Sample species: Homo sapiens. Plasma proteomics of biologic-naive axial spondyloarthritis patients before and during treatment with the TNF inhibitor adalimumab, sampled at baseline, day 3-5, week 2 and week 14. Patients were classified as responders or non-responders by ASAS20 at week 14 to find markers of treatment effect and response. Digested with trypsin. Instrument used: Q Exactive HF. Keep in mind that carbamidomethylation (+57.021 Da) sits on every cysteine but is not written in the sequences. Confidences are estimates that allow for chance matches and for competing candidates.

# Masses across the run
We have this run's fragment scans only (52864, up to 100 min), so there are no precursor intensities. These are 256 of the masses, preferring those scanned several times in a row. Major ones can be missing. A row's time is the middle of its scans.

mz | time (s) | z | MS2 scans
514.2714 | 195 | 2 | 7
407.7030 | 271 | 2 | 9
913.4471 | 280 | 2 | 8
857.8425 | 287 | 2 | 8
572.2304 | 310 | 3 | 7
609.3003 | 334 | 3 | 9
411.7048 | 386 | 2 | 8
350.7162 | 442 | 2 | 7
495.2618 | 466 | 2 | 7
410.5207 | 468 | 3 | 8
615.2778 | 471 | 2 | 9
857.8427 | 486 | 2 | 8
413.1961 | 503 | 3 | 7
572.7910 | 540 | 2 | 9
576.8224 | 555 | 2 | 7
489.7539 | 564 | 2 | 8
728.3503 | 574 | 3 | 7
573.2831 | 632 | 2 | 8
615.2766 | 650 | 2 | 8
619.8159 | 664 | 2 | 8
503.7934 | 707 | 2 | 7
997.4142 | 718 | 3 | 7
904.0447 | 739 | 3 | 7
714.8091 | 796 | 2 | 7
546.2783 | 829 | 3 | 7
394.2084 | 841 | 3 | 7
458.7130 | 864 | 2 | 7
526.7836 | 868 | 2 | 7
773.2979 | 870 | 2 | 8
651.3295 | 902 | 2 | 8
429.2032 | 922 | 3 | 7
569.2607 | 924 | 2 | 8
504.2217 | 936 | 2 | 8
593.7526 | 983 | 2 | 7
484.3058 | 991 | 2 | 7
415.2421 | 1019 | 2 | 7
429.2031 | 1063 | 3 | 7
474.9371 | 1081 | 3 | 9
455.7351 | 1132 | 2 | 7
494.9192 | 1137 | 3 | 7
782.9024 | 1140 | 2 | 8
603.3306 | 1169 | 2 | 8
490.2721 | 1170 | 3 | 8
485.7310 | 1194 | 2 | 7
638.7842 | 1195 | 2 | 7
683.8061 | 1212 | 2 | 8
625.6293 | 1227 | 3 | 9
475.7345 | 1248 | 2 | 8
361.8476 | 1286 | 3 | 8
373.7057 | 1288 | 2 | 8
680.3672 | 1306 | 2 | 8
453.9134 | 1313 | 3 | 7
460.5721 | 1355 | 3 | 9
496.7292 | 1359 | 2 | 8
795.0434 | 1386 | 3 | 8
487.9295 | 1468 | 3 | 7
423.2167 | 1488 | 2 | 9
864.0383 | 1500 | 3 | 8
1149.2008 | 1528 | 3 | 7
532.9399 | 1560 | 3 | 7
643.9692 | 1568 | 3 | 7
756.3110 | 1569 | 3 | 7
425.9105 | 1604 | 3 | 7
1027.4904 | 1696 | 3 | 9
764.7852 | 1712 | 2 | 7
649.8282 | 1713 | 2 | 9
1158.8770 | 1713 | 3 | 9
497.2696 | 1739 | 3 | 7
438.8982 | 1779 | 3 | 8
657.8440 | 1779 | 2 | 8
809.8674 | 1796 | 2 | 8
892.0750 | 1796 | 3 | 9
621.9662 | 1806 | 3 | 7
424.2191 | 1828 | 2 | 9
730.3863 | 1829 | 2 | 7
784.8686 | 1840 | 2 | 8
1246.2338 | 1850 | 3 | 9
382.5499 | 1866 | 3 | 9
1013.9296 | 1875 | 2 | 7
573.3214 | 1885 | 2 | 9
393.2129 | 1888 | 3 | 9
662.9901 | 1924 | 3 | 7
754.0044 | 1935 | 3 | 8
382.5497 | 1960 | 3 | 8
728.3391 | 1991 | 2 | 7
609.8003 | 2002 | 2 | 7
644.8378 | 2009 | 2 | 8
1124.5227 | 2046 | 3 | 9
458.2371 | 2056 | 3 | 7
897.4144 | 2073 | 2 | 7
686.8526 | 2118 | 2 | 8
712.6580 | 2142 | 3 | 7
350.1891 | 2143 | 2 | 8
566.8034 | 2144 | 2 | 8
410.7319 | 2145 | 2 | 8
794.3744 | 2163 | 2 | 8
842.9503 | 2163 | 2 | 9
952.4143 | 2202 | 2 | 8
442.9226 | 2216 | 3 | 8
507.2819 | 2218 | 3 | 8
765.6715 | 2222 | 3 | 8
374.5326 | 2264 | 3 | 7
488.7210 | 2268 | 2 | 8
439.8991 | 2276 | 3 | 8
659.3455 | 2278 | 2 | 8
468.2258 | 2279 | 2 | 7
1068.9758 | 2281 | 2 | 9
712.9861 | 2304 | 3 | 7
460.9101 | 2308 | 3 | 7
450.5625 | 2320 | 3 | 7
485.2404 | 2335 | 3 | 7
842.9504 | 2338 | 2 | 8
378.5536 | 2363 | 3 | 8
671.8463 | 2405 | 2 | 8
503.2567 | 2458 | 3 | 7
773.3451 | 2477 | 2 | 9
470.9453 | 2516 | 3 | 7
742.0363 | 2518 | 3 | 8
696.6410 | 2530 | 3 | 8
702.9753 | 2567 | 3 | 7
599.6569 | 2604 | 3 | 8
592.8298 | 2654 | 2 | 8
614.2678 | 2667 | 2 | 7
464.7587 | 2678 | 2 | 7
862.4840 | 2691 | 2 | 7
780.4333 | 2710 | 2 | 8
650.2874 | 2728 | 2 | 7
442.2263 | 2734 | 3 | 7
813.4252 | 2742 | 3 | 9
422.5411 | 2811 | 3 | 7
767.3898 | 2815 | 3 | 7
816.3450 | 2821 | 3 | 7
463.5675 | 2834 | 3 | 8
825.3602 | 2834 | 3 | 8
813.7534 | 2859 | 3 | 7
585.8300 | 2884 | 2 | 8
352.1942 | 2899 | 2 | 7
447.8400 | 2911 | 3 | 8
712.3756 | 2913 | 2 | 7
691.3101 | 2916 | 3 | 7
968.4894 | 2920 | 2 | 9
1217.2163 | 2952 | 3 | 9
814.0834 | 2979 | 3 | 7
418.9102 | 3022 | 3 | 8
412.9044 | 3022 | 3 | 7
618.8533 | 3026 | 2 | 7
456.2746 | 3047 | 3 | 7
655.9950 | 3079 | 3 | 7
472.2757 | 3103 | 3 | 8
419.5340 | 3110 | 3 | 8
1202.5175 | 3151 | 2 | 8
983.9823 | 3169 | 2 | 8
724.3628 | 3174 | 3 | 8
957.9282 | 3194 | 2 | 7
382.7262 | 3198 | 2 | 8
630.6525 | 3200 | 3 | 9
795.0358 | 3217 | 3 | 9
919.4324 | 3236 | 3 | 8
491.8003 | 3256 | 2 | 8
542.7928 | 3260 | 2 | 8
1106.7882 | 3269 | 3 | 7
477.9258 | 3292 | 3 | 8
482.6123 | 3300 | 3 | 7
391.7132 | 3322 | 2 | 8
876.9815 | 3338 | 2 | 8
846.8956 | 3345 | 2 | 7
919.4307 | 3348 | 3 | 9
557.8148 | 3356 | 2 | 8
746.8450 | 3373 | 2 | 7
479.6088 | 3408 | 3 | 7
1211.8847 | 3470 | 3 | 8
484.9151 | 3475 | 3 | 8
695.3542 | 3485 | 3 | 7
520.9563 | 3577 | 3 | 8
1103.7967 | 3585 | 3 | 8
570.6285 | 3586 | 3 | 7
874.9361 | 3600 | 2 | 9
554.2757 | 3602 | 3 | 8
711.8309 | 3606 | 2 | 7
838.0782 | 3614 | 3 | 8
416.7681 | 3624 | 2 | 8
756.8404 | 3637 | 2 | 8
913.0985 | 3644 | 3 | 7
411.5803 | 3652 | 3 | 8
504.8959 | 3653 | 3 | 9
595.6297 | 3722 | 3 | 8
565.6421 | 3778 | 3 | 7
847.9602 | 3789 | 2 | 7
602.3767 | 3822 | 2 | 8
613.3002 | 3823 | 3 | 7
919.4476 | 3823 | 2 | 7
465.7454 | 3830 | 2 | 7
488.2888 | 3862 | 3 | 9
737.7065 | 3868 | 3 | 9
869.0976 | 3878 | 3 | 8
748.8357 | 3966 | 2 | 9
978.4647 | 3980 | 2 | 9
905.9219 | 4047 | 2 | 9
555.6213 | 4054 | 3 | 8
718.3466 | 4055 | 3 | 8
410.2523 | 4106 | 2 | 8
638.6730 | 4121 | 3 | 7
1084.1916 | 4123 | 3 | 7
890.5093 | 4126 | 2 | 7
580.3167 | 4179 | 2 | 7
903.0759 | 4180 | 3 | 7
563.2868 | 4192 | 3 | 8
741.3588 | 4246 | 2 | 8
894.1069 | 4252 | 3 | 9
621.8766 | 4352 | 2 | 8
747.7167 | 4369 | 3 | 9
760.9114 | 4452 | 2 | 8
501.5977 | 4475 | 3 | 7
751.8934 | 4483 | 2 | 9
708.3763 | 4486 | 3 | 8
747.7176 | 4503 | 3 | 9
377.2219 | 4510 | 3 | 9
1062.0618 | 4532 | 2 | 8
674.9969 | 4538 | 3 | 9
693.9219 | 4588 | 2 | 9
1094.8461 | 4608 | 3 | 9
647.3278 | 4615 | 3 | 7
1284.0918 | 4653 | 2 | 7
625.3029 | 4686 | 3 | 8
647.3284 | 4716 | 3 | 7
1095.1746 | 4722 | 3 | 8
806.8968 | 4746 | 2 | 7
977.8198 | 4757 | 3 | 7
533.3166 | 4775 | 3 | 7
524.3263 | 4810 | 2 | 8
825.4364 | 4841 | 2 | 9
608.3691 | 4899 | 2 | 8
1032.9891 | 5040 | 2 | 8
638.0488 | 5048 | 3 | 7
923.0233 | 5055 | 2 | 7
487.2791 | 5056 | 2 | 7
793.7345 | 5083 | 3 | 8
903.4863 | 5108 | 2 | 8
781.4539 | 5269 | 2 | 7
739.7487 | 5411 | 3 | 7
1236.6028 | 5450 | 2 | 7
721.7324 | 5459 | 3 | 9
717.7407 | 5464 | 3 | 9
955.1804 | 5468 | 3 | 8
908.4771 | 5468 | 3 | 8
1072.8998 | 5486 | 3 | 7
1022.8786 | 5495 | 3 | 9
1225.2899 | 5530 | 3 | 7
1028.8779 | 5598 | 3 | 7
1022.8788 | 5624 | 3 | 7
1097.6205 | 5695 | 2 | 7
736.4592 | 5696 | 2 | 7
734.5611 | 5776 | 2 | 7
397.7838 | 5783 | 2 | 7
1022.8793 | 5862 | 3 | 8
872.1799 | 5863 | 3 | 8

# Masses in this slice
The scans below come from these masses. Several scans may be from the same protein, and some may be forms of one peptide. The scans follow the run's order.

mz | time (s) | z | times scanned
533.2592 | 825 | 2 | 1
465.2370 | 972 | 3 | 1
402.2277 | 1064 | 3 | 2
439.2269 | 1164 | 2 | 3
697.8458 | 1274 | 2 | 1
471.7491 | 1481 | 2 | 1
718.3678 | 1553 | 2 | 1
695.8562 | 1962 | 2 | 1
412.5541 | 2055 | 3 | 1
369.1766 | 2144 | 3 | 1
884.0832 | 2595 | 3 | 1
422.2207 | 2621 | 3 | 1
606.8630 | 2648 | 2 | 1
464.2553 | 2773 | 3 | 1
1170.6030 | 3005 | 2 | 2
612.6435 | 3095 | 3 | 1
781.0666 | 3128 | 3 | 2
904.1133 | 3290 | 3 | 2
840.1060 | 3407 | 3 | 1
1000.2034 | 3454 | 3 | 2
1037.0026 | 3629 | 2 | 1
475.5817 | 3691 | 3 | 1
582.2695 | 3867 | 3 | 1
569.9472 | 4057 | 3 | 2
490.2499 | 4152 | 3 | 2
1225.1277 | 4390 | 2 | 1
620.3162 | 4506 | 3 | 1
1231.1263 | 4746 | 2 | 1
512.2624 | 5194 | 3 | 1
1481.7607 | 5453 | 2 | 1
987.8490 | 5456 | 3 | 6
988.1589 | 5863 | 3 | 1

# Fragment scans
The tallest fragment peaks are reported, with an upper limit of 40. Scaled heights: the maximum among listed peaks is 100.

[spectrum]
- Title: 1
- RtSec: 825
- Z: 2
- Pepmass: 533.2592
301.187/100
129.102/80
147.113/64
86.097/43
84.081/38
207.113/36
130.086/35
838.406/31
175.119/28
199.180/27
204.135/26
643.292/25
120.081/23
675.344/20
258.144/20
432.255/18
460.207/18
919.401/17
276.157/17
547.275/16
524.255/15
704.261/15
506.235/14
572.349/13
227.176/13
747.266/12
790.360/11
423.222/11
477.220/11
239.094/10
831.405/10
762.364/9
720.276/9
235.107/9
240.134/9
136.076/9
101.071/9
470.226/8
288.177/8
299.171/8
Rank 1: SFDRHFEK, probability 0.99
Protein: Apolipoprotein B-100 (APOB, P04114)
Fragment assignments:
147.113 → y(1)+
276.157 → y(2)+
423.222 → y(3)+
831.405 → y(6)+
235.107 → b(2)+
506.235 → b(4)+
643.292 → b(5)+
790.360 → b(6)+
919.401 → b(7)+
460.207 → b(7)++
129.102 → y(1)-H2O+
130.086 → y(1)-NH3+
258.144 → y(2)-H2O+
207.113 → a(2)+
762.364 → a(6)+
524.255 → precursor-H2O++
84.081 → imm K-NH3
120.081 → imm F

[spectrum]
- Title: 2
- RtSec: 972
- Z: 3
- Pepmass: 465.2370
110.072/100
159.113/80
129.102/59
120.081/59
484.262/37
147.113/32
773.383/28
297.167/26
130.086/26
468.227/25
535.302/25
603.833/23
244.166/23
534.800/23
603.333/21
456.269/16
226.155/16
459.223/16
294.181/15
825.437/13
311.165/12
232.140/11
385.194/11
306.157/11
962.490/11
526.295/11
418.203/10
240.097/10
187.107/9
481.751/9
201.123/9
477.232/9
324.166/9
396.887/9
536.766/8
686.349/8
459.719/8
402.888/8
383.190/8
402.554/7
Rank 1: NRNVHSGSTFFK, probability 0.99
Protein: Inter-alpha-trypsin inhibitor heavy chain H4 (ITIH4, Q14624)
Fragment assignments:
147.113 → y(1)+
294.181 → y(2)+
686.349 → y(6)+
773.383 → y(7)+
385.194 → b(3)+
484.262 → b(4)+
311.165 → b(5)++
383.190 → b(7)++
477.232 → b(9)++
129.102 → y(1)-H2O+
130.086 → y(1)-NH3+
468.227 → b(9)-H2O++
456.269 → a(4)+
306.157 → internal VHS-H2O
324.166 → internal VHS
110.072 → imm H
120.081 → imm F

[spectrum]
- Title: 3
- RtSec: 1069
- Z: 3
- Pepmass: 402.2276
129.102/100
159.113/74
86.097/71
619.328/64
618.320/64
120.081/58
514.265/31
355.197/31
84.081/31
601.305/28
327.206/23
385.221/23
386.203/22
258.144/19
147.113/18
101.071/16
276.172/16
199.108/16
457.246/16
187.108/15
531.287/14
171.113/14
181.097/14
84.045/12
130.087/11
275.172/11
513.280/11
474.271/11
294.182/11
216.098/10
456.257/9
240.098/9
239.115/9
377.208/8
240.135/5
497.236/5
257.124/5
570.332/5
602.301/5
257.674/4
Rank 1: FKPTLSQQQK, probability 0.99
Protein: Inter-alpha-trypsin inhibitor heavy chain H4 (ITIH4, Q14624)
Fragment assignments:
147.113 → y(1)+
275.172 → y(2)+
531.287 → y(4)+
618.320 → y(5)+
276.172 → b(2)+
474.271 → b(4)+
294.182 → b(5)++
129.102 → y(1)-H2O+
130.087 → y(1)-NH3+
258.144 → y(2)-NH3+
385.221 → y(3)-H2O+
386.203 → y(3)-NH3+
513.280 → y(4)-H2O+
514.265 → y(4)-NH3+
456.257 → b(4)-H2O+
457.246 → b(4)-NH3+
570.332 → b(5)-NH3+
171.113 → internal PT-CO
181.097 → internal PT-H2O
199.108 → internal PT
216.098 → internal SQ
257.124 → internal QQ
84.045 → imm Q-NH3
84.081 → imm K-NH3
86.097 → imm L/I
101.071 → imm Q
120.081 → imm F

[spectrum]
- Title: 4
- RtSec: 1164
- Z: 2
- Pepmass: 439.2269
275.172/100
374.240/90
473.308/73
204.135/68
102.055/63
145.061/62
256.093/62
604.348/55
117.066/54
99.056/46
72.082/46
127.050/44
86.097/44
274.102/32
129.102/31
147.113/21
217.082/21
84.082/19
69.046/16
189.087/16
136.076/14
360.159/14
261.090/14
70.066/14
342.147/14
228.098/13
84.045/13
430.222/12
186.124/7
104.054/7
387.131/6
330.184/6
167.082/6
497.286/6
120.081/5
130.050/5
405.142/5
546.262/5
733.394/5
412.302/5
Rank 1: GSEMVVAGK, probability 0.99
Protein: Inter-alpha-trypsin inhibitor heavy chain H4 (ITIH4, Q14624)
Fragment assignments:
147.113 → y(1)+
204.135 → y(2)+
275.172 → y(3)+
374.240 → y(4)+
473.308 → y(5)+
604.348 → y(6)+
733.394 → y(7)+
145.061 → b(2)+
274.102 → b(3)+
405.142 → b(4)+
129.102 → y(1)-H2O+
186.124 → y(2)-H2O+
127.050 → b(2)-H2O+
256.093 → b(3)-H2O+
387.131 → b(4)-H2O+
117.066 → a(2)+
430.222 → precursor-H2O++
189.087 → internal SE-CO
217.082 → internal SE
261.090 → internal EM
330.184 → internal MVV
342.147 → internal EMV-H2O
360.159 → internal EMV
72.082 → imm V
84.045 → imm E-H2O
84.082 → imm K-NH3
102.055 → imm E
104.054 → imm M

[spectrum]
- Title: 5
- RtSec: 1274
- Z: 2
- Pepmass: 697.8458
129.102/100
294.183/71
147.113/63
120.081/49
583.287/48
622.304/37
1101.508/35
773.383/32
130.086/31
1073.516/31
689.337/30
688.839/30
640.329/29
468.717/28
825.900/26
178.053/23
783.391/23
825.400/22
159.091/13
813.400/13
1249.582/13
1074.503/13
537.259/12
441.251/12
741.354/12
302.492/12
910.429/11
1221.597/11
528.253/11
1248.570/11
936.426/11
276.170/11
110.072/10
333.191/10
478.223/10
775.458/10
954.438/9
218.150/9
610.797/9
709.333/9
Relative to scan 2, this peptide measures about 0.99 Da heavier. Recurring here: that scan's y(1)+, y(2)+ and y(7)+.
Rank 1: N(deam)RNVHSGSTFFK, probability 0.95
Protein: Inter-alpha-trypsin inhibitor heavy chain H4 (ITIH4, Q14624)
Fragment assignments:
147.113 → y(1)+
294.183 → y(2)+
441.251 → y(3)+
773.383 → y(7)+
910.429 → y(8)+
640.329 → y(11)++
622.304 → b(5)+
709.333 → b(6)+
954.438 → b(9)+
1101.508 → b(10)+
1248.570 → b(11)+
129.102 → y(1)-H2O+
130.086 → y(1)-NH3+
276.170 → y(2)-H2O+
936.426 → b(9)-H2O+
468.717 → b(9)-H2O++
1073.516 → a(10)+
688.839 → precursor-H2O++
689.337 → precursor-NH3++
110.072 → imm H
120.081 → imm F
1249.582 → b(11)+ 13C

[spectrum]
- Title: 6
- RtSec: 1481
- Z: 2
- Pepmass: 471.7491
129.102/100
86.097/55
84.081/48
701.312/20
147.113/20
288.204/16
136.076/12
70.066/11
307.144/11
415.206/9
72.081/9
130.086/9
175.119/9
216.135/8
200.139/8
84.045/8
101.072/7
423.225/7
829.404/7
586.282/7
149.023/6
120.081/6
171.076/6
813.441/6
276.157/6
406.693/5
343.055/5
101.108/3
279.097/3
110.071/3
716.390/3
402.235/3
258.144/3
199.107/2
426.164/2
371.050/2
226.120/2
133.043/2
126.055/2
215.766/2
Rank 1: IKDYFEK, probability 0.99
Protein: Apolipoprotein B-100 (APOB, P04114) (or a close relative)
Fragment assignments:
147.113 → y(1)+
276.157 → y(2)+
423.225 → y(3)+
586.282 → y(4)+
701.312 → y(5)+
829.404 → y(6)+
415.206 → y(6)++
129.102 → y(1)-H2O+
130.086 → y(1)-NH3+
258.144 → y(2)-H2O+
406.693 → y(6)-NH3++
426.164 → internal DYF
84.045 → imm E-H2O
84.081 → imm K-NH3
86.097 → imm L/I
101.108 → imm K
120.081 → imm F
136.076 → imm Y

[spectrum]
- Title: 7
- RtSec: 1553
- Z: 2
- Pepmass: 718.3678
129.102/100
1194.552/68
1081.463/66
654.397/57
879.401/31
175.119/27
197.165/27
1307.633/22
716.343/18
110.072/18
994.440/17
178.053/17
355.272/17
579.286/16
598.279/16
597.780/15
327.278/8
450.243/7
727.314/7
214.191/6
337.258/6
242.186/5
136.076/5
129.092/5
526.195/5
Rank 1: KIISDYHQ(deam)QFR, probability 0.95; or KIISDYHQQ(deam)FR, probability 0.05
Positional isomers that this scan does not fully resolve.
Protein: Apolipoprotein B-100 (APOB, P04114)
Fragment assignments for the leading candidate:
175.119 → y(1)+
450.243 → y(3)+
579.286 → y(4)+
716.343 → y(5)+
879.401 → y(6)+
994.440 → y(7)+
1081.463 → y(8)+
1194.552 → y(9)+
597.780 → y(9)++
1307.633 → y(10)+
242.186 → b(2)+
355.272 → b(3)+
337.258 → b(3)-H2O+
214.191 → a(2)+
327.278 → a(3)+
110.072 → imm H
136.076 → imm Y
598.279 → y(9)++ 13C

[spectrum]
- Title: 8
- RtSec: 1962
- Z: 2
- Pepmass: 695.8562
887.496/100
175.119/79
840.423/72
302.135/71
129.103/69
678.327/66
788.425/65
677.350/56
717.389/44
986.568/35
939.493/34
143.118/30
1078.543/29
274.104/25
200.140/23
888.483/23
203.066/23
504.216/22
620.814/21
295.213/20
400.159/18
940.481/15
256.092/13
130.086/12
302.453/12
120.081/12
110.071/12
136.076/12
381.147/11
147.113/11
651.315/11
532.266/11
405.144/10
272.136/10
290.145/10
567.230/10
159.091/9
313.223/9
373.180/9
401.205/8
Relative to scan 4, this peptide measures about 513.26 Da heavier. Recurring here: scan 4's b(3)+ and b(4)+. Moved by the same mass: that scan's y(2)+ to 717.389 (y(6)+ here), y(3)+ to 788.425 (y(7)+ here), y(4)+ to 887.496 (y(8)+ here), y(5)+ to 986.568 (y(9)+ here).
Rank 1: GSEMVVAGKLQ(deam)DR, probability 0.95
Protein: Inter-alpha-trypsin inhibitor heavy chain H4 (ITIH4, Q14624)
Fragment assignments:
175.119 → y(1)+
290.145 → y(2)+
532.266 → y(4)+
717.389 → y(6)+
788.425 → y(7)+
887.496 → y(8)+
986.568 → y(9)+
274.104 → b(3)+
405.144 → b(4)+
504.216 → b(5)+
272.136 → y(2)-H2O+
256.092 → b(3)-H2O+

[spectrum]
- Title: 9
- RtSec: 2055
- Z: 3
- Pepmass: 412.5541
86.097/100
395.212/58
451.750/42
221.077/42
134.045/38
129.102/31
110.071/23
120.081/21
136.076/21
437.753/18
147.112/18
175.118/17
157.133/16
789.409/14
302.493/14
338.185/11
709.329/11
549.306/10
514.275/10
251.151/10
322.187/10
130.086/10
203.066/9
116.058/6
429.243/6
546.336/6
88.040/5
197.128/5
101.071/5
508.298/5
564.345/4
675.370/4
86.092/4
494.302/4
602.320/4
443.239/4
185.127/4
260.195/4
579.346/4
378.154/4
Rank 1: HRQGPVNLLSD, probability 0.99
Protein: Inter-alpha-trypsin inhibitor heavy chain H4 (ITIH4, Q14624)
Fragment assignments:
134.045 → y(1)+
221.077 → y(2)+
675.370 → b(6)+
338.185 → b(6)++
789.409 → b(7)+
395.212 → b(7)++
451.750 → b(8)++
508.298 → b(9)++
203.066 → y(2)-H2O+
443.239 → b(8)-NH3++
197.128 → internal PV
86.097 → imm L/I
88.040 → imm D
101.071 → imm Q
110.071 → imm H

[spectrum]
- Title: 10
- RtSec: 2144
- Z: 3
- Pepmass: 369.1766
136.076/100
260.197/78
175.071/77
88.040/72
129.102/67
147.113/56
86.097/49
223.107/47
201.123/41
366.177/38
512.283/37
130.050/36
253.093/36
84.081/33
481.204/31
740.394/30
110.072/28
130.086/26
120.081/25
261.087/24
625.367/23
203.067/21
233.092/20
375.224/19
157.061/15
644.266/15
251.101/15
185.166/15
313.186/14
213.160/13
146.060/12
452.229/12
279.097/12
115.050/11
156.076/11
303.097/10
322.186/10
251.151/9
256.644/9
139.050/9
Rank 1: DSYDLHDLK, probability 0.99
Protein: Apolipoprotein B-100 (APOB, P04114)
Fragment assignments:
147.113 → y(1)+
260.197 → y(2)+
375.224 → y(3)+
512.283 → y(4)+
256.644 → y(4)++
625.367 → y(5)+
313.186 → y(5)++
740.394 → y(6)+
452.229 → y(7)++
203.067 → b(2)+
129.102 → y(1)-H2O+
130.086 → y(1)-NH3+
88.040 → a(1)+
175.071 → a(2)+
223.107 → internal SY-CO
233.092 → internal SY-H2O
251.101 → internal SY
251.151 → internal LH
253.093 → internal HD
279.097 → internal YD
366.177 → internal DLH
481.204 → internal DLHD
84.081 → imm K-NH3
86.097 → imm L/I
110.072 → imm H
136.076 → imm Y

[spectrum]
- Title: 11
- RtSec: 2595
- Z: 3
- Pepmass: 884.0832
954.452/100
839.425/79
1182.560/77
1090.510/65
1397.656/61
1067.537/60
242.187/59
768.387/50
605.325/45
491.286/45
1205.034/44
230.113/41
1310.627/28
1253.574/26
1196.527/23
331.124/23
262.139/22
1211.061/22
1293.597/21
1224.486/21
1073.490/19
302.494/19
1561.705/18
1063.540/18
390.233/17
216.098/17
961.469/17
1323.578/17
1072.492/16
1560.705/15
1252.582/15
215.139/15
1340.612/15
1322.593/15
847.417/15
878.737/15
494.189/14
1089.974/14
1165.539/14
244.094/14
Rank 1: LKTQ(deam)FNNNEYSQDLDAYNTKDK, probability 0.75; or LKTQFNN(deam)NEYSQDLDAYNTKDK, probability 0.10; or LKTQFN(deam)NNEYSQDLDAYNTKDK, probability 0.05
Positional isomers that this scan does not fully resolve.
Protein: Apolipoprotein B-100 (APOB, P04114)
Fragment assignments for the leading candidate:
262.139 → y(2)+
390.233 → y(3)+
491.286 → y(4)+
605.325 → y(5)+
768.387 → y(6)+
839.425 → y(7)+
954.452 → y(8)+
1067.537 → y(9)+
1182.560 → y(10)+
1310.627 → y(11)+
1397.656 → y(12)+
1560.705 → y(13)+
1089.974 → y(18)++
1205.034 → y(20)++
242.187 → b(2)+
847.417 → b(7)+
961.469 → b(8)+
1090.510 → b(9)+
1253.574 → b(10)+
1340.612 → b(11)+
1252.582 → b(21)++
1165.539 → y(10)-NH3+
1293.597 → y(11)-NH3+
1196.527 → y(20)-NH3++
1072.492 → b(9)-H2O+
1073.490 → b(9)-NH3+
1322.593 → b(11)-H2O+
1323.578 → b(11)-NH3+
216.098 → internal SQ
244.094 → internal NE
331.124 → internal SQD
494.189 → internal NEYS
1561.705 → y(13)+ 13C

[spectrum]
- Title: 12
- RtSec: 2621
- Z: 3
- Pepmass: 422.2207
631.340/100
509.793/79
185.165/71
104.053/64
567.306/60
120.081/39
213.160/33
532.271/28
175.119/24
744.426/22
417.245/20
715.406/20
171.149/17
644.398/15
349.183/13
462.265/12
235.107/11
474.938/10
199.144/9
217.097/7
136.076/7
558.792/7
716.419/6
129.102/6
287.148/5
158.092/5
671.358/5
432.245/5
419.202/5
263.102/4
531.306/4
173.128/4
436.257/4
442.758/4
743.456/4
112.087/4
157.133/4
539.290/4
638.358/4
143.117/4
Rank 1: MN(deam)FRPGVLSSR, probability 0.99
Protein: Inter-alpha-trypsin inhibitor heavy chain H4 (ITIH4, Q14624)
Fragment assignments:
175.119 → y(1)+
349.183 → y(3)+
462.265 → y(4)+
715.406 → y(7)+
436.257 → y(8)++
509.793 → y(9)++
567.306 → y(10)++
158.092 → y(1)-NH3+
558.792 → y(10)-NH3++
185.165 → internal VL-CO
213.160 → internal VL
235.107 → internal N(deam)F-CO
263.102 → internal N(deam)F
419.202 → internal N(deam)FR
104.053 → imm M
112.087 → imm R-NH3
120.081 → imm F

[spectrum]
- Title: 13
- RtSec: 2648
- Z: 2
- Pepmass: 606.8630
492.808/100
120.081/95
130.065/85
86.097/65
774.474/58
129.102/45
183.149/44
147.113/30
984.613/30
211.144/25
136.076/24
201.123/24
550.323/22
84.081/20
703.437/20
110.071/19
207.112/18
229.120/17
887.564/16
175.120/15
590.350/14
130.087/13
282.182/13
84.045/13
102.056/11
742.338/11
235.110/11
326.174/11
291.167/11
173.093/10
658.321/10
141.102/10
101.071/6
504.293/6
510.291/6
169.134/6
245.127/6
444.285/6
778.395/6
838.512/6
Rank 1: IN(deam)PLALKESVK, probability 0.99
Protein: Apolipoprotein B-100 (APOB, P04114)
Fragment assignments:
147.113 → y(1)+
590.350 → y(5)+
703.437 → y(6)+
774.474 → y(7)+
887.564 → y(8)+
444.285 → y(8)++
984.613 → y(9)+
492.808 → y(9)++
550.323 → y(10)++
229.120 → b(2)+
326.174 → b(3)+
510.291 → b(5)+
129.102 → y(1)-H2O+
130.087 → y(1)-NH3+
201.123 → a(2)+
183.149 → internal PL-CO
211.144 → internal PL
282.182 → internal PLA
84.045 → imm E-H2O
84.081 → imm K-NH3
86.097 → imm L/I
102.056 → imm E

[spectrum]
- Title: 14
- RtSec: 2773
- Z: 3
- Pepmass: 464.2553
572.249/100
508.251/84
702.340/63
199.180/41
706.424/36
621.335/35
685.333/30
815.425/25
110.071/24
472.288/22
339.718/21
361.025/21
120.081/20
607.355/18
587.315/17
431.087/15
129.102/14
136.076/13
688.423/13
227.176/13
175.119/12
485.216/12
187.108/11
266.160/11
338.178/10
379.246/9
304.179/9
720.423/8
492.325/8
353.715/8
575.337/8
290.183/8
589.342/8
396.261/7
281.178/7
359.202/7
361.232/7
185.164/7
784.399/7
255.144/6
Rank 1: HKLIDVISM(ox)YR, probability 0.99
Protein: Apolipoprotein B-100 (APOB, P04114)
Fragment assignments:
175.119 → y(1)+
338.178 → y(2)+
485.216 → y(3)+
572.249 → y(4)+
685.333 → y(5)+
784.399 → y(6)+
266.160 → b(2)+
379.246 → b(3)+
492.325 → b(4)+
607.355 → b(5)+
304.179 → b(5)++
706.424 → b(6)+
353.715 → b(6)++
508.251 → y(4)-CH4SO+
621.335 → y(5)-CH4SO+
361.232 → b(3)-H2O+
589.342 → b(5)-H2O+
110.071 → imm H
136.076 → imm Y
Probably mixed in: ILDDLSPR (2+), giving b(2)+ 227.176, y(3)+ 359.202, y(4)+ 472.288, y(5)+ 587.315, y(6)+ 702.340, y(7)+ 815.425

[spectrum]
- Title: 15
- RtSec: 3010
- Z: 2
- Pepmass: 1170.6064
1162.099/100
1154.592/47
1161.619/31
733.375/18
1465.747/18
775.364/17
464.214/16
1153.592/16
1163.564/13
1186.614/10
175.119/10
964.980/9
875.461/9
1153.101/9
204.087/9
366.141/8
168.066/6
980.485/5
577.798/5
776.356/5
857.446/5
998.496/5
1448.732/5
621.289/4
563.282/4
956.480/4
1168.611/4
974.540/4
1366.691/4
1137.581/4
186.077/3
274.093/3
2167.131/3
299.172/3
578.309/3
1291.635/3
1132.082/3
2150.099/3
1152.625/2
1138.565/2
Rank 1: QLGLPGPPDVPDHAAYHPFRR, probability 0.90
Protein: Inter-alpha-trypsin inhibitor heavy chain H4 (ITIH4, Q14624)
Fragment assignments:
175.119 → y(1)+
1154.592 → y(9)+
1366.691 → y(11)+
964.980 → y(17)++
299.172 → b(3)+
875.461 → b(9)+
974.540 → b(10)+
1186.614 → b(12)+
1465.747 → b(15)+
733.375 → b(15)++
1137.581 → y(9)-NH3+
857.446 → b(9)-H2O+
1168.611 → b(12)-H2O+
1448.732 → b(15)-NH3+
1162.099 → precursor-NH3++
464.214 → internal PGPPD
563.282 → internal PGPPDV
621.289 → internal PPDVPD

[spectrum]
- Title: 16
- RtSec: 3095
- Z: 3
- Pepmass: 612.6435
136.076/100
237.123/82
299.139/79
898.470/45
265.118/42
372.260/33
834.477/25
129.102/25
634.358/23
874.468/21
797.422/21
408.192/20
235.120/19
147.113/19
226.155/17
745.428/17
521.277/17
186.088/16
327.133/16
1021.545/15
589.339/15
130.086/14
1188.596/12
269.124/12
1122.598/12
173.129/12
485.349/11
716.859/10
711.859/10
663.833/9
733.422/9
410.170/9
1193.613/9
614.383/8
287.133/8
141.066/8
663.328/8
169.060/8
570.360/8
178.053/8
Rank 1: ANTVQEATFQ(deam)MELPKK, probability 0.99
Protein: Inter-alpha-trypsin inhibitor heavy chain H4 (ITIH4, Q14624)
Fragment assignments:
147.113 → y(1)+
372.260 → y(3)+
485.349 → y(4)+
614.383 → y(5)+
745.428 → y(6)+
874.468 → y(7)+
1021.545 → y(8)+
1122.598 → y(9)+
1193.613 → y(10)+
186.088 → b(2)+
287.133 → b(3)+
129.102 → y(1)-H2O+
130.086 → y(1)-NH3+
716.859 → y(12)-H2O++
169.060 → b(2)-NH3+
269.124 → b(3)-H2O+

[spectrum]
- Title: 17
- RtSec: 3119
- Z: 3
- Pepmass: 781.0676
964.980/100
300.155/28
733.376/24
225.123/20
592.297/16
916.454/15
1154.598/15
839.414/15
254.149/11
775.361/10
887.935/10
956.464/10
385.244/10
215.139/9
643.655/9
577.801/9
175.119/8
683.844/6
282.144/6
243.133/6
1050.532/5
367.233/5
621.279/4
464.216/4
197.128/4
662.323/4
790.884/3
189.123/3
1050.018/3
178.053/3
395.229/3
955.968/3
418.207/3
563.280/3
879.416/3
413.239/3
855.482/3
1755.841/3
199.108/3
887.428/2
Against scan 15, the neutral mass is about 0.98 Da heavier. Shared peaks include scan 15's y(1)+, y(9)+ and y(17)++. Shifted by that mass: that scan's b(3)+ to 300.155.
Rank 1: Q(deam)LGLPGPPDVPDHAAYHPFRR, probability 0.99
Protein: Inter-alpha-trypsin inhibitor heavy chain H4 (ITIH4, Q14624)
Fragment assignments:
175.119 → y(1)+
1154.598 → y(9)+
577.801 → y(9)++
683.844 → y(11)++
733.376 → y(12)++
790.884 → y(13)++
839.414 → y(14)++
887.935 → y(15)++
916.454 → y(16)++
964.980 → y(17)++
243.133 → b(2)+
300.155 → b(3)+
413.239 → b(4)+
955.968 → y(17)-H2O++
956.464 → y(17)-NH3++
225.123 → b(2)-H2O+
282.144 → b(3)-H2O+
395.229 → b(4)-H2O+
215.139 → a(2)+
385.244 → a(4)+
197.128 → internal VP
464.216 → internal PGPPD
563.280 → internal PGPPDV

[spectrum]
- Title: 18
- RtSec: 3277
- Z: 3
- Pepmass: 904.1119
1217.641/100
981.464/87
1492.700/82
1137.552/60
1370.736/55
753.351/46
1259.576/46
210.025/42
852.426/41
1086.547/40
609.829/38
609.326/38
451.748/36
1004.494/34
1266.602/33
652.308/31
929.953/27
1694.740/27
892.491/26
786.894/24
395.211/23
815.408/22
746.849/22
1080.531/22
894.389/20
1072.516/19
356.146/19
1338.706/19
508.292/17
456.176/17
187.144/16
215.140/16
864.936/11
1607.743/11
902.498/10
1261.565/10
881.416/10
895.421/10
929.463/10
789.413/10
Rank 1: HRQGPVNLLSDPEQ(deam)GVEVTGQYER with an M+1 precursor, probability 0.85
Protein: Inter-alpha-trypsin inhibitor heavy chain H4 (ITIH4, Q14624)
Fragment assignments:
652.308 → y(5)+
753.351 → y(6)+
852.426 → y(7)+
981.464 → y(8)+
1080.531 → y(9)+
1137.552 → y(10)+
1266.602 → y(11)+
1492.700 → y(13)+
746.849 → y(13)++
1607.743 → y(14)+
1694.740 → y(15)+
789.413 → b(7)+
395.211 → b(7)++
902.498 → b(8)+
451.748 → b(8)++
508.292 → b(9)++
1217.641 → b(11)+
609.326 → b(11)++
786.894 → b(14)++
815.408 → b(15)++
864.936 → b(16)++
929.463 → b(17)++
895.421 → y(16)-H2O++
1259.576 → b(23)-NH3++
356.146 → internal PEQ(deam)
609.829 → b(11)++ 13C

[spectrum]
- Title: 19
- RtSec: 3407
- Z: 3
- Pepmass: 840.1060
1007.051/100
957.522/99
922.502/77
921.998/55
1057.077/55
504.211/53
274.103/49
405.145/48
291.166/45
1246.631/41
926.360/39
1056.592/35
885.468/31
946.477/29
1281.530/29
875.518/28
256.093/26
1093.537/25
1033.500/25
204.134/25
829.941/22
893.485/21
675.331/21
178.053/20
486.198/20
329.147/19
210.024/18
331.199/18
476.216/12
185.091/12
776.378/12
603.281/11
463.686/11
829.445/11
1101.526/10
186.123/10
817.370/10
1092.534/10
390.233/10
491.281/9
Rank 1: GSEMVVAGKLQ(deam)DRGPDVLTATVSGK with an M+2 precursor, probability 0.90
Protein: Inter-alpha-trypsin inhibitor heavy chain H4 (ITIH4, Q14624)
Fragment assignments:
204.134 → y(2)+
291.166 → y(3)+
390.233 → y(4)+
491.281 → y(5)+
875.518 → y(9)+
829.445 → y(16)++
893.485 → y(17)++
921.998 → y(18)++
957.522 → y(19)++
1007.051 → y(20)++
1056.592 → y(21)++
274.103 → b(3)+
405.145 → b(4)+
504.211 → b(5)+
603.281 → b(6)+
186.123 → y(2)-H2O+
256.093 → b(3)-H2O+
486.198 → b(5)-H2O+
476.216 → a(5)+
829.941 → y(16)++ 13C
922.502 → y(18)++ 13C

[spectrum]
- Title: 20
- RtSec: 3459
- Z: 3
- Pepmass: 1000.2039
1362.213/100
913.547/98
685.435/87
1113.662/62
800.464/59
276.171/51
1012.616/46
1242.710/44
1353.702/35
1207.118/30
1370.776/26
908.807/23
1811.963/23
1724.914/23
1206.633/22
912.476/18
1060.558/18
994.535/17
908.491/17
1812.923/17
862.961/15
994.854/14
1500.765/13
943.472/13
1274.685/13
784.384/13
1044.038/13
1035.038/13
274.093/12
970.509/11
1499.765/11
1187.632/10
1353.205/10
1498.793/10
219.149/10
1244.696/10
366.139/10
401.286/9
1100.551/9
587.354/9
Rank 1: FKPTLSQQQ(deam)KSPEQQETVLDGNLIIR, probability 0.55; or FKPTLSQQ(deam)QKSPEQQETVLDGNLIIR, probability 0.20; or FKPTLSQ(deam)QQKSPEQQETVLDGNLIIR, probability 0.20
Positional isomers that this scan does not fully resolve.
Protein: Inter-alpha-trypsin inhibitor heavy chain H4 (ITIH4, Q14624)
Fragment assignments for the leading candidate:
401.286 → y(3)+
685.435 → y(6)+
800.464 → y(7)+
913.547 → y(8)+
1012.616 → y(9)+
1113.662 → y(10)+
1242.710 → y(11)+
1370.776 → y(12)+
1724.914 → y(15)+
862.961 → y(15)++
1811.963 → y(16)+
970.509 → y(17)++
1035.038 → y(18)++
1206.633 → y(21)++
1362.213 → y(24)++
276.171 → b(2)+
587.354 → b(5)+
1187.632 → b(10)+
1274.685 → b(11)+
1500.765 → b(13)+
943.472 → b(16)++
1353.205 → y(24)-H2O++
1353.702 → b(12)-H2O+
994.535 → precursor-NH3+++

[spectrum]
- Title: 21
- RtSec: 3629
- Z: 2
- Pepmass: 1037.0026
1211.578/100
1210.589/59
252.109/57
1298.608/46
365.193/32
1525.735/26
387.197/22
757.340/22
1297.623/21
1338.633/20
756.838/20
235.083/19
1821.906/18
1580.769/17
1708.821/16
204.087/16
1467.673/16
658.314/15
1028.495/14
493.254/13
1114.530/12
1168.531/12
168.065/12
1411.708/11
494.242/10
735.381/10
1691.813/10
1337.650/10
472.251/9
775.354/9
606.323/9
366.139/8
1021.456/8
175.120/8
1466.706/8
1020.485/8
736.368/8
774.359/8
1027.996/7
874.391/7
Rank 1: NHLQLEGLFFTN(deam)GEHTSK, probability 0.95
Protein: Apolipoprotein B-100 (APOB, P04114)
Fragment assignments:
472.251 → y(4)+
658.314 → y(6)+
874.391 → y(8)+
1021.456 → y(9)+
1168.531 → y(10)+
1338.633 → y(12)+
1467.673 → y(13)+
1580.769 → y(14)+
1708.821 → y(15)+
1821.906 → y(16)+
252.109 → b(2)+
365.193 → b(3)+
493.254 → b(4)+
735.381 → b(6)+
1691.813 → y(15)-NH3+
235.083 → b(2)-NH3+
1027.996 → precursor-H2O++
1028.495 → precursor-NH3++

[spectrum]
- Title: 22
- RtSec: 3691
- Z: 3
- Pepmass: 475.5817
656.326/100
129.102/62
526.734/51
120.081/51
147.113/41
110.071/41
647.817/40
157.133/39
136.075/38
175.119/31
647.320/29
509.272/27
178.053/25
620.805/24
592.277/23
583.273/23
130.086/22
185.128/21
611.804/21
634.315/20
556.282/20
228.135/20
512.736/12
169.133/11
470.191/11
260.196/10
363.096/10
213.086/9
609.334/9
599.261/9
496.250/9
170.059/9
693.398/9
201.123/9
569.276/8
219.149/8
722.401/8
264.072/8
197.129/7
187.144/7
Rank 1: IAELSATAQEIIK with a calcium ion in place of two protons (+37.947 Da) (unlocalised), probability 0.90
Protein: Apolipoprotein B-100 (APOB, P04114)
Fragment assignments:
147.113 → y(1)+
260.196 → y(2)+
187.144 → y(3)++
556.282 → y(10)++
620.805 → y(11)++
656.326 → y(12)++
185.128 → b(2)+
129.102 → y(1)-H2O+
130.086 → y(1)-NH3+
611.804 → y(11)-H2O++
647.320 → y(12)-H2O++
647.817 → y(12)-NH3++
157.133 → a(2)+
201.123 → internal LS

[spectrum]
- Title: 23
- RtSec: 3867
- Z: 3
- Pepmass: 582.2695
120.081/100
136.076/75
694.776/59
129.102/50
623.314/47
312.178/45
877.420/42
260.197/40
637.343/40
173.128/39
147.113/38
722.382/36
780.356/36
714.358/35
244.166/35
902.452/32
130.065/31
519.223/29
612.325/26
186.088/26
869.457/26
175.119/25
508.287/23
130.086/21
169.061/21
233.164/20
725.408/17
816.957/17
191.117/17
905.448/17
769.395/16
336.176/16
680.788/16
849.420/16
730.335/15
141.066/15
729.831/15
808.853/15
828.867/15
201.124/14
Rank 1: ANTVQEATFQMELPK, carrying a potassium ion in place of a proton (+37.956 Da) at an undetermined site, probability 0.35
Protein: Inter-alpha-trypsin inhibitor heavy chain H4 (ITIH4, Q14624), if the peptide is right
Fragment assignments:
147.113 → y(1)+
244.166 → y(2)+
729.831 → y(12)++
780.356 → y(13)++
186.088 → b(2)+
129.102 → y(1)-H2O+
130.086 → y(1)-NH3+
828.867 → y(14)-NH3++
169.061 → b(2)-NH3+
120.081 → imm F
730.335 → y(12)++ 13C

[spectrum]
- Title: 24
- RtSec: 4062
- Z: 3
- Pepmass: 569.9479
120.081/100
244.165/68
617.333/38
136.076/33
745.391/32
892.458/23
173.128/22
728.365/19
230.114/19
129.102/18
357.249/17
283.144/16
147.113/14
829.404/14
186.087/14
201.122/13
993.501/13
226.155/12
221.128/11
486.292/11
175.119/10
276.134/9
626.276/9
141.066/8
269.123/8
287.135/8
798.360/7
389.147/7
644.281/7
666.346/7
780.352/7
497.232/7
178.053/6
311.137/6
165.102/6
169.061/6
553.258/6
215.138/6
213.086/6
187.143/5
Relative to scan 16, this peptide measures about 128.09 Da lighter. Shared peaks include that scan's b(2)+, b(3)+ and y(1)+. Shifted by that mass: that scan's y(5)+ to 486.292 (y(4)+ here), y(6)+ to 617.333 (y(5)+ here).
Rank 1: ANTVQ(deam)EATFQMELPK, probability 0.95
Protein: Inter-alpha-trypsin inhibitor heavy chain H4 (ITIH4, Q14624)
Fragment assignments:
147.113 → y(1)+
244.165 → y(2)+
357.249 → y(3)+
486.292 → y(4)+
617.333 → y(5)+
745.391 → y(6)+
892.458 → y(7)+
993.501 → y(8)+
186.087 → b(2)+
287.135 → b(3)+
129.102 → y(1)-H2O+
226.155 → y(2)-H2O+
728.365 → y(6)-NH3+
169.061 → b(2)-NH3+
269.123 → b(3)-H2O+
497.232 → b(5)-H2O+
626.276 → b(6)-H2O+
798.360 → b(8)-H2O+
173.128 → internal TV-CO
201.122 → internal TV
276.134 → internal FQ
389.147 → internal QME
120.081 → imm F

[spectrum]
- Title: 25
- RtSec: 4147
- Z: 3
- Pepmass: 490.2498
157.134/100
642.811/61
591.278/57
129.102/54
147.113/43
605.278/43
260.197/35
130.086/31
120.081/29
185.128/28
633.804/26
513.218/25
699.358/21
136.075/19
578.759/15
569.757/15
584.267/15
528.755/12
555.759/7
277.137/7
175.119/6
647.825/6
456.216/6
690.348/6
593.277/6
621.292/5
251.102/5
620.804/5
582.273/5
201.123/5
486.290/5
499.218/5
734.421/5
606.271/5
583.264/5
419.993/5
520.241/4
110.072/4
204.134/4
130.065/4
Rank 1: ALVEQGFTVPEIK, carrying a calcium ion in place of two protons (+37.947 Da) at an undetermined site, probability 0.90
Protein: Apolipoprotein B-100 (APOB, P04114)
Fragment assignments:
147.113 → y(1)+
260.197 → y(2)+
528.755 → y(9)++
593.277 → y(10)++
642.811 → y(11)++
699.358 → y(12)++
185.128 → b(2)+
129.102 → y(1)-H2O+
130.086 → y(1)-NH3+
456.216 → y(8)-NH3++
520.241 → y(9)-NH3++
584.267 → y(10)-H2O++
633.804 → y(11)-H2O++
690.348 → y(12)-H2O++
157.134 → a(2)+
201.123 → internal TV
120.081 → imm F

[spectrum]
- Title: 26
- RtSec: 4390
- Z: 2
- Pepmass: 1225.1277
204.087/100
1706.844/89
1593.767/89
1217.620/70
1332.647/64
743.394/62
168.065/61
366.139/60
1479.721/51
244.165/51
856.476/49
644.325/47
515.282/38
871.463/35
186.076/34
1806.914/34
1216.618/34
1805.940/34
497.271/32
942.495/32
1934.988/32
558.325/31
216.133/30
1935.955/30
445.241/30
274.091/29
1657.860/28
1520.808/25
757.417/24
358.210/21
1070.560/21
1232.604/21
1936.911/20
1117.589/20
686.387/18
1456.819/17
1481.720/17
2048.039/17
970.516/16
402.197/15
Rank 1: GESKLEVLNFDFQANAQLSNPK, probability 0.99
Protein: Apolipoprotein B-100 (APOB, P04114)
Fragment assignments:
244.165 → y(2)+
358.210 → y(3)+
445.241 → y(4)+
558.325 → y(5)+
686.387 → y(6)+
757.417 → y(7)+
871.463 → y(8)+
942.495 → y(9)+
1070.560 → y(10)+
1217.620 → y(11)+
1332.647 → y(12)+
1479.721 → y(13)+
1593.767 → y(14)+
1706.844 → y(15)+
2048.039 → y(18)+
402.197 → b(4)+
515.282 → b(5)+
644.325 → b(6)+
743.394 → b(7)+
856.476 → b(8)+
970.516 → b(9)+
1117.589 → b(10)+
1232.604 → b(11)+
497.271 → b(5)-H2O+
1216.618 → precursor-NH3++
216.133 → internal SK

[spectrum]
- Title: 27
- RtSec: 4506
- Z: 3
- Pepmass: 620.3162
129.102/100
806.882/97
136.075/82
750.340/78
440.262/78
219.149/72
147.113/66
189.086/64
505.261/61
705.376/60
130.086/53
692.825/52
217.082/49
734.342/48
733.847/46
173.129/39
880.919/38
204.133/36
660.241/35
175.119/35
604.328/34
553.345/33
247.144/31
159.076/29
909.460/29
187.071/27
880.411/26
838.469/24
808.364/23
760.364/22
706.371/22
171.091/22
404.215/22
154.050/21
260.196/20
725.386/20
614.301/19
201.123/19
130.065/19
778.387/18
Rank 1: DAVEKPQEFTIVAFVK + a potassium ion in place of a proton (+37.956 Da) (site open), probability 0.40
Protein: Apolipoprotein B-100 (APOB, P04114), if the peptide is right
Fragment assignments:
147.113 → y(1)+
187.071 → b(2)+
733.847 → b(13)++
129.102 → y(1)-H2O+
130.086 → y(1)-NH3+
778.387 → y(13)-H2O++
159.076 → a(2)+
614.301 → precursor-H2O+++
734.342 → b(13)++ 13C

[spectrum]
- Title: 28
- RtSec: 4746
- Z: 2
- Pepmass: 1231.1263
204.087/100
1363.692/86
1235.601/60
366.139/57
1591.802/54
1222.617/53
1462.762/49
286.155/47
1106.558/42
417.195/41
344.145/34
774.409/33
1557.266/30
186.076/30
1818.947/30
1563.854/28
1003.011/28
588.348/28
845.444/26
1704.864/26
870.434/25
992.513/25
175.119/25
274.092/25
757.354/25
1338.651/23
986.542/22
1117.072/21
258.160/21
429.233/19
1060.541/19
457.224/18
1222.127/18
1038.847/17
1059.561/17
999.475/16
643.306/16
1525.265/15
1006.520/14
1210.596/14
Rank 1: IDDIWNLEVKENFAGEATLQR, probability 0.99
Protein: Apolipoprotein B-100 (APOB, P04114)
Fragment assignments:
175.119 → y(1)+
588.348 → y(5)+
774.409 → y(7)+
845.444 → y(8)+
992.513 → y(9)+
1106.558 → y(10)+
1235.601 → y(11)+
1363.692 → y(12)+
1462.762 → y(13)+
1591.802 → y(14)+
1818.947 → y(16)+
1003.011 → y(17)++
1059.561 → y(18)++
1117.072 → y(19)++
344.145 → b(3)+
457.224 → b(4)+
643.306 → b(5)+
757.354 → b(6)+
870.434 → b(7)+
999.475 → b(8)+
286.155 → y(2)-NH3+
1338.651 → b(11)-NH3+
429.233 → a(4)+
1222.127 → precursor-H2O++
1222.617 → precursor-NH3++

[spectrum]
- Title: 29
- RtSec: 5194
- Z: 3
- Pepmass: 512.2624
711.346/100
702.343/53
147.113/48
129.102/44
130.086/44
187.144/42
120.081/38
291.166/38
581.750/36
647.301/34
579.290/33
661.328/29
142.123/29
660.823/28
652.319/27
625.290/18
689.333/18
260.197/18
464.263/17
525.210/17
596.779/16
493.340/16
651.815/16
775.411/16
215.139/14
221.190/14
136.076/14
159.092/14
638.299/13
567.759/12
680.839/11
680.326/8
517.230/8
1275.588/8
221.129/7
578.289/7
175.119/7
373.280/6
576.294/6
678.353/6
Rank 1: ITFELVYEELLK with a calcium ion in place of two protons (+37.947 Da) (unlocalised), probability 0.40
Protein: Inter-alpha-trypsin inhibitor heavy chain H4 (ITIH4, Q14624), if the peptide is right
Fragment assignments:
147.113 → y(1)+
260.197 → y(2)+
373.280 → y(3)+
187.144 → y(3)++
660.823 → y(10)++
711.346 → y(11)++
215.139 → b(2)+
1275.588 → b(10)+
129.102 → y(1)-H2O+
130.086 → y(1)-NH3+
578.289 → y(9)-H2O++
651.815 → y(10)-H2O++
702.343 → y(11)-H2O++
120.081 → imm F
136.076 → imm Y
661.328 → y(10)++ 13C

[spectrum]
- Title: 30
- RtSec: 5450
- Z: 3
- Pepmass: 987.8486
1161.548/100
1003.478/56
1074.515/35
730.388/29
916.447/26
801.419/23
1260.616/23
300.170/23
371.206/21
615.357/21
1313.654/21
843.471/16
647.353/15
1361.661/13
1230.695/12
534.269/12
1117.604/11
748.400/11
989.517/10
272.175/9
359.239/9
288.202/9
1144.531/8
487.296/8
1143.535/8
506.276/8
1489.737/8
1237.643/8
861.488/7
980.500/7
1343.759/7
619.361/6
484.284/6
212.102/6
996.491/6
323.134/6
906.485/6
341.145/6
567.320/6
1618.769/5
Rank 1: LWAYLTIQQLLEQTVSASDADQQALR, probability 0.99
Protein: Inter-alpha-trypsin inhibitor heavy chain H4 (ITIH4, Q14624)
Fragment assignments:
288.202 → y(2)+
359.239 → y(3)+
487.296 → y(4)+
615.357 → y(5)+
730.388 → y(6)+
801.419 → y(7)+
916.447 → y(8)+
1003.478 → y(9)+
1074.515 → y(10)+
1161.548 → y(11)+
1260.616 → y(12)+
1361.661 → y(13)+
1489.737 → y(14)+
1618.769 → y(15)+
300.170 → b(2)+
371.206 → b(3)+
534.269 → b(4)+
647.353 → b(5)+
748.400 → b(6)+
861.488 → b(7)+
1117.604 → b(9)+
1230.695 → b(10)+
1343.759 → b(11)+
1143.535 → y(11)-H2O+
1144.531 → y(11)-NH3+
843.471 → b(7)-H2O+
272.175 → a(2)+
506.276 → a(4)+
619.361 → a(5)+

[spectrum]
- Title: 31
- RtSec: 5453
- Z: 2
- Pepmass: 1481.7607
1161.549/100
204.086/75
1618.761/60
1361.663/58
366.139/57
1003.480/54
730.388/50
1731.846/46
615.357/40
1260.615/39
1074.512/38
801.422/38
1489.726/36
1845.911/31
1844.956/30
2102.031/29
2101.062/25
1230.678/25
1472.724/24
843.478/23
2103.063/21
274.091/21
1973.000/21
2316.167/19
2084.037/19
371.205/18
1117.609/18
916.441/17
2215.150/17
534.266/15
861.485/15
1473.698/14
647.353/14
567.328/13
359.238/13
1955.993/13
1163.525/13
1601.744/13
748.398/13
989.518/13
Rank 1: LWAYLTIQQLLEQTVSASDADQQALR with an M+1 precursor, probability 0.75; or LWAYLTIQ(deam)QLLEQTVSASDADQQALR, probability 0.10
Deamidation and a 13C precursor both add about 1 Da.
Protein: Inter-alpha-trypsin inhibitor heavy chain H4 (ITIH4, Q14624)
Fragment assignments for the leading candidate:
359.238 → y(3)+
615.357 → y(5)+
730.388 → y(6)+
801.422 → y(7)+
916.441 → y(8)+
1003.480 → y(9)+
1074.512 → y(10)+
1161.549 → y(11)+
1260.615 → y(12)+
1361.663 → y(13)+
1489.726 → y(14)+
1618.761 → y(15)+
1731.846 → y(16)+
1844.956 → y(17)+
1973.000 → y(18)+
2101.062 → y(19)+
371.205 → b(3)+
534.266 → b(4)+
647.353 → b(5)+
748.398 → b(6)+
861.485 → b(7)+
1117.609 → b(9)+
1230.678 → b(10)+
1472.724 → y(14)-NH3+
1601.744 → y(15)-NH3+
1955.993 → y(18)-NH3+
2084.037 → y(19)-NH3+
843.478 → b(7)-H2O+
2215.150 → b(20)-NH3+

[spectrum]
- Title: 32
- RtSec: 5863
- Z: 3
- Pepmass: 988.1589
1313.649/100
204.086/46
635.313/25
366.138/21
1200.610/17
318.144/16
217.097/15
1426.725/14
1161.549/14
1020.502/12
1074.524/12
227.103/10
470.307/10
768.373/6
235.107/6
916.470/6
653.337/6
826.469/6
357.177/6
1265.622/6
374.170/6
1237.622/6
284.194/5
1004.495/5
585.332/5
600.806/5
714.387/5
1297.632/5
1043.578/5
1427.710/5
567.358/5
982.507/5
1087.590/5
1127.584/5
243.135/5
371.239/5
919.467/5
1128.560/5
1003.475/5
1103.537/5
Rank 1: FSTPEFTILN(deam)TFHIPSFTIDFVEMK, probability 0.80
Protein: Apolipoprotein B-100 (APOB, P04114), if the peptide is right
Fragment assignments:
653.337 → y(5)+
768.373 → y(6)+
982.507 → y(8)+
1313.649 → y(11)+
1426.725 → y(12)+
1020.502 → y(17)++
1127.584 → y(19)++
1265.622 → y(21)++
235.107 → b(2)+
635.313 → y(5)-H2O+
217.097 → b(2)-H2O+
318.144 → b(3)-H2O+
227.103 → internal PE
374.170 → internal PEF

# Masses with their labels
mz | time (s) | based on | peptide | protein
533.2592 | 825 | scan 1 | SFDRHFEK | APOB
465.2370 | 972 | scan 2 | NRNVHSGSTFFK | ITIH4
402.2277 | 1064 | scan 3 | FKPTLSQQQK | ITIH4
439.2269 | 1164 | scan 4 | GSEMVVAGK | ITIH4
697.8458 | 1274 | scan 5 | N(deam)RNVHSGSTFFK | ITIH4
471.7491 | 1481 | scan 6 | IKDYFEK | APOB (or a close relative)
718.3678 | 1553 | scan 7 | KIISDYHQ(deam)QFR (site uncertain) | APOB
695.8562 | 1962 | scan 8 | GSEMVVAGKLQ(deam)DR | ITIH4
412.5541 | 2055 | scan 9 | HRQGPVNLLSD | ITIH4
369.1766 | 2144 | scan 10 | DSYDLHDLK | APOB
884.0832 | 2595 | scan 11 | LKTQ(deam)FNNNEYSQDLDAYNTKDK (site uncertain) | APOB
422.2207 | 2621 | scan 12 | MN(deam)FRPGVLSSR | ITIH4
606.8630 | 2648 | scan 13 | IN(deam)PLALKESVK | APOB
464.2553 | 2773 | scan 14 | HKLIDVISM(ox)YR | APOB
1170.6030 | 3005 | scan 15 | QLGLPGPPDVPDHAAYHPFRR | ITIH4
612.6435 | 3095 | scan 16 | ANTVQEATFQ(deam)MELPKK | ITIH4
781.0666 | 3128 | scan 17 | Q(deam)LGLPGPPDVPDHAAYHPFRR | ITIH4
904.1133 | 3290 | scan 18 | HRQGPVNLLSDPEQ(deam)GVEVTGQYER with an M+1 precursor | ITIH4
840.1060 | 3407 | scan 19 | GSEMVVAGKLQ(deam)DRGPDVLTATVSGK with an M+2 precursor | ITIH4
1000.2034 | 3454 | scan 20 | FKPTLSQQQ(deam)KSPEQQETVLDGNLIIR (site uncertain) | ITIH4
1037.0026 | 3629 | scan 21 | NHLQLEGLFFTN(deam)GEHTSK | APOB
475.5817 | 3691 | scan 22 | IAELSATAQEIIK and a calcium ion in place of two protons (+37.947 Da), position not fixed by the fragments | APOB
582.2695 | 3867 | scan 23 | ANTVQEATFQMELPK with a potassium ion in place of a proton (+37.956 Da); the site is not settled (only a guess) | ITIH4, if the peptide is right
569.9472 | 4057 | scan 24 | ANTVQ(deam)EATFQMELPK | ITIH4
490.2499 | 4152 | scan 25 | ALVEQGFTVPEIK and a calcium ion in place of two protons (+37.947 Da), position not fixed by the fragments | APOB
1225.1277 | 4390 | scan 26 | GESKLEVLNFDFQANAQLSNPK | APOB
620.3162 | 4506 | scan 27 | DAVEKPQEFTIVAFVK and a potassium ion in place of a proton (+37.956 Da), position not fixed by the fragments (only a guess) | APOB, if the peptide is right
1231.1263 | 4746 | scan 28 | IDDIWNLEVKENFAGEATLQR | APOB
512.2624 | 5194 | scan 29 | ITFELVYEELLK plus a calcium ion in place of two protons (+37.947 Da), site not determined (only a guess) | ITIH4, if the peptide is right
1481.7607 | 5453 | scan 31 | LWAYLTIQQLLEQTVSASDADQQALR with an M+1 precursor (uncertain) | ITIH4
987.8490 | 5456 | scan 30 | LWAYLTIQQLLEQTVSASDADQQALR | ITIH4
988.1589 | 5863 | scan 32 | FSTPEFTILN(deam)TFHIPSFTIDFVEMK (uncertain) | APOB, if the peptide is right

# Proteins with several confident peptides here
- Scans 1, 6, 7, 10, 11, 13, 14, 21, 22, 25, 26 and 28: 12 peptides of Apolipoprotein B-100 (APOB, P04114). These scans cover residues 1983-2004, 2187-2195, 2386-2392, 2579-2591, 2797-2829, 3203-3210, 3538-3558, 3569-3586, 4260-4270, 4466-4478 and 4486-4496 of its 4563 residues. 1 of the peptides could also come from a close relative. Scans 27 and 32 may belong here too.
- Scans 2, 3, 4, 5, 8, 9, 12, 15, 16, 17, 18, 19, 20, 24, 30 and 31: 13 peptides of Inter-alpha-trypsin inhibitor heavy chain H4 (ITIH4, Q14624). These scans cover residues 61-76, 215-240, 488-512, 547-572, 615-626, 658-689 and 752-775 of its 930 residues. Scans 23 and 29 may belong here too.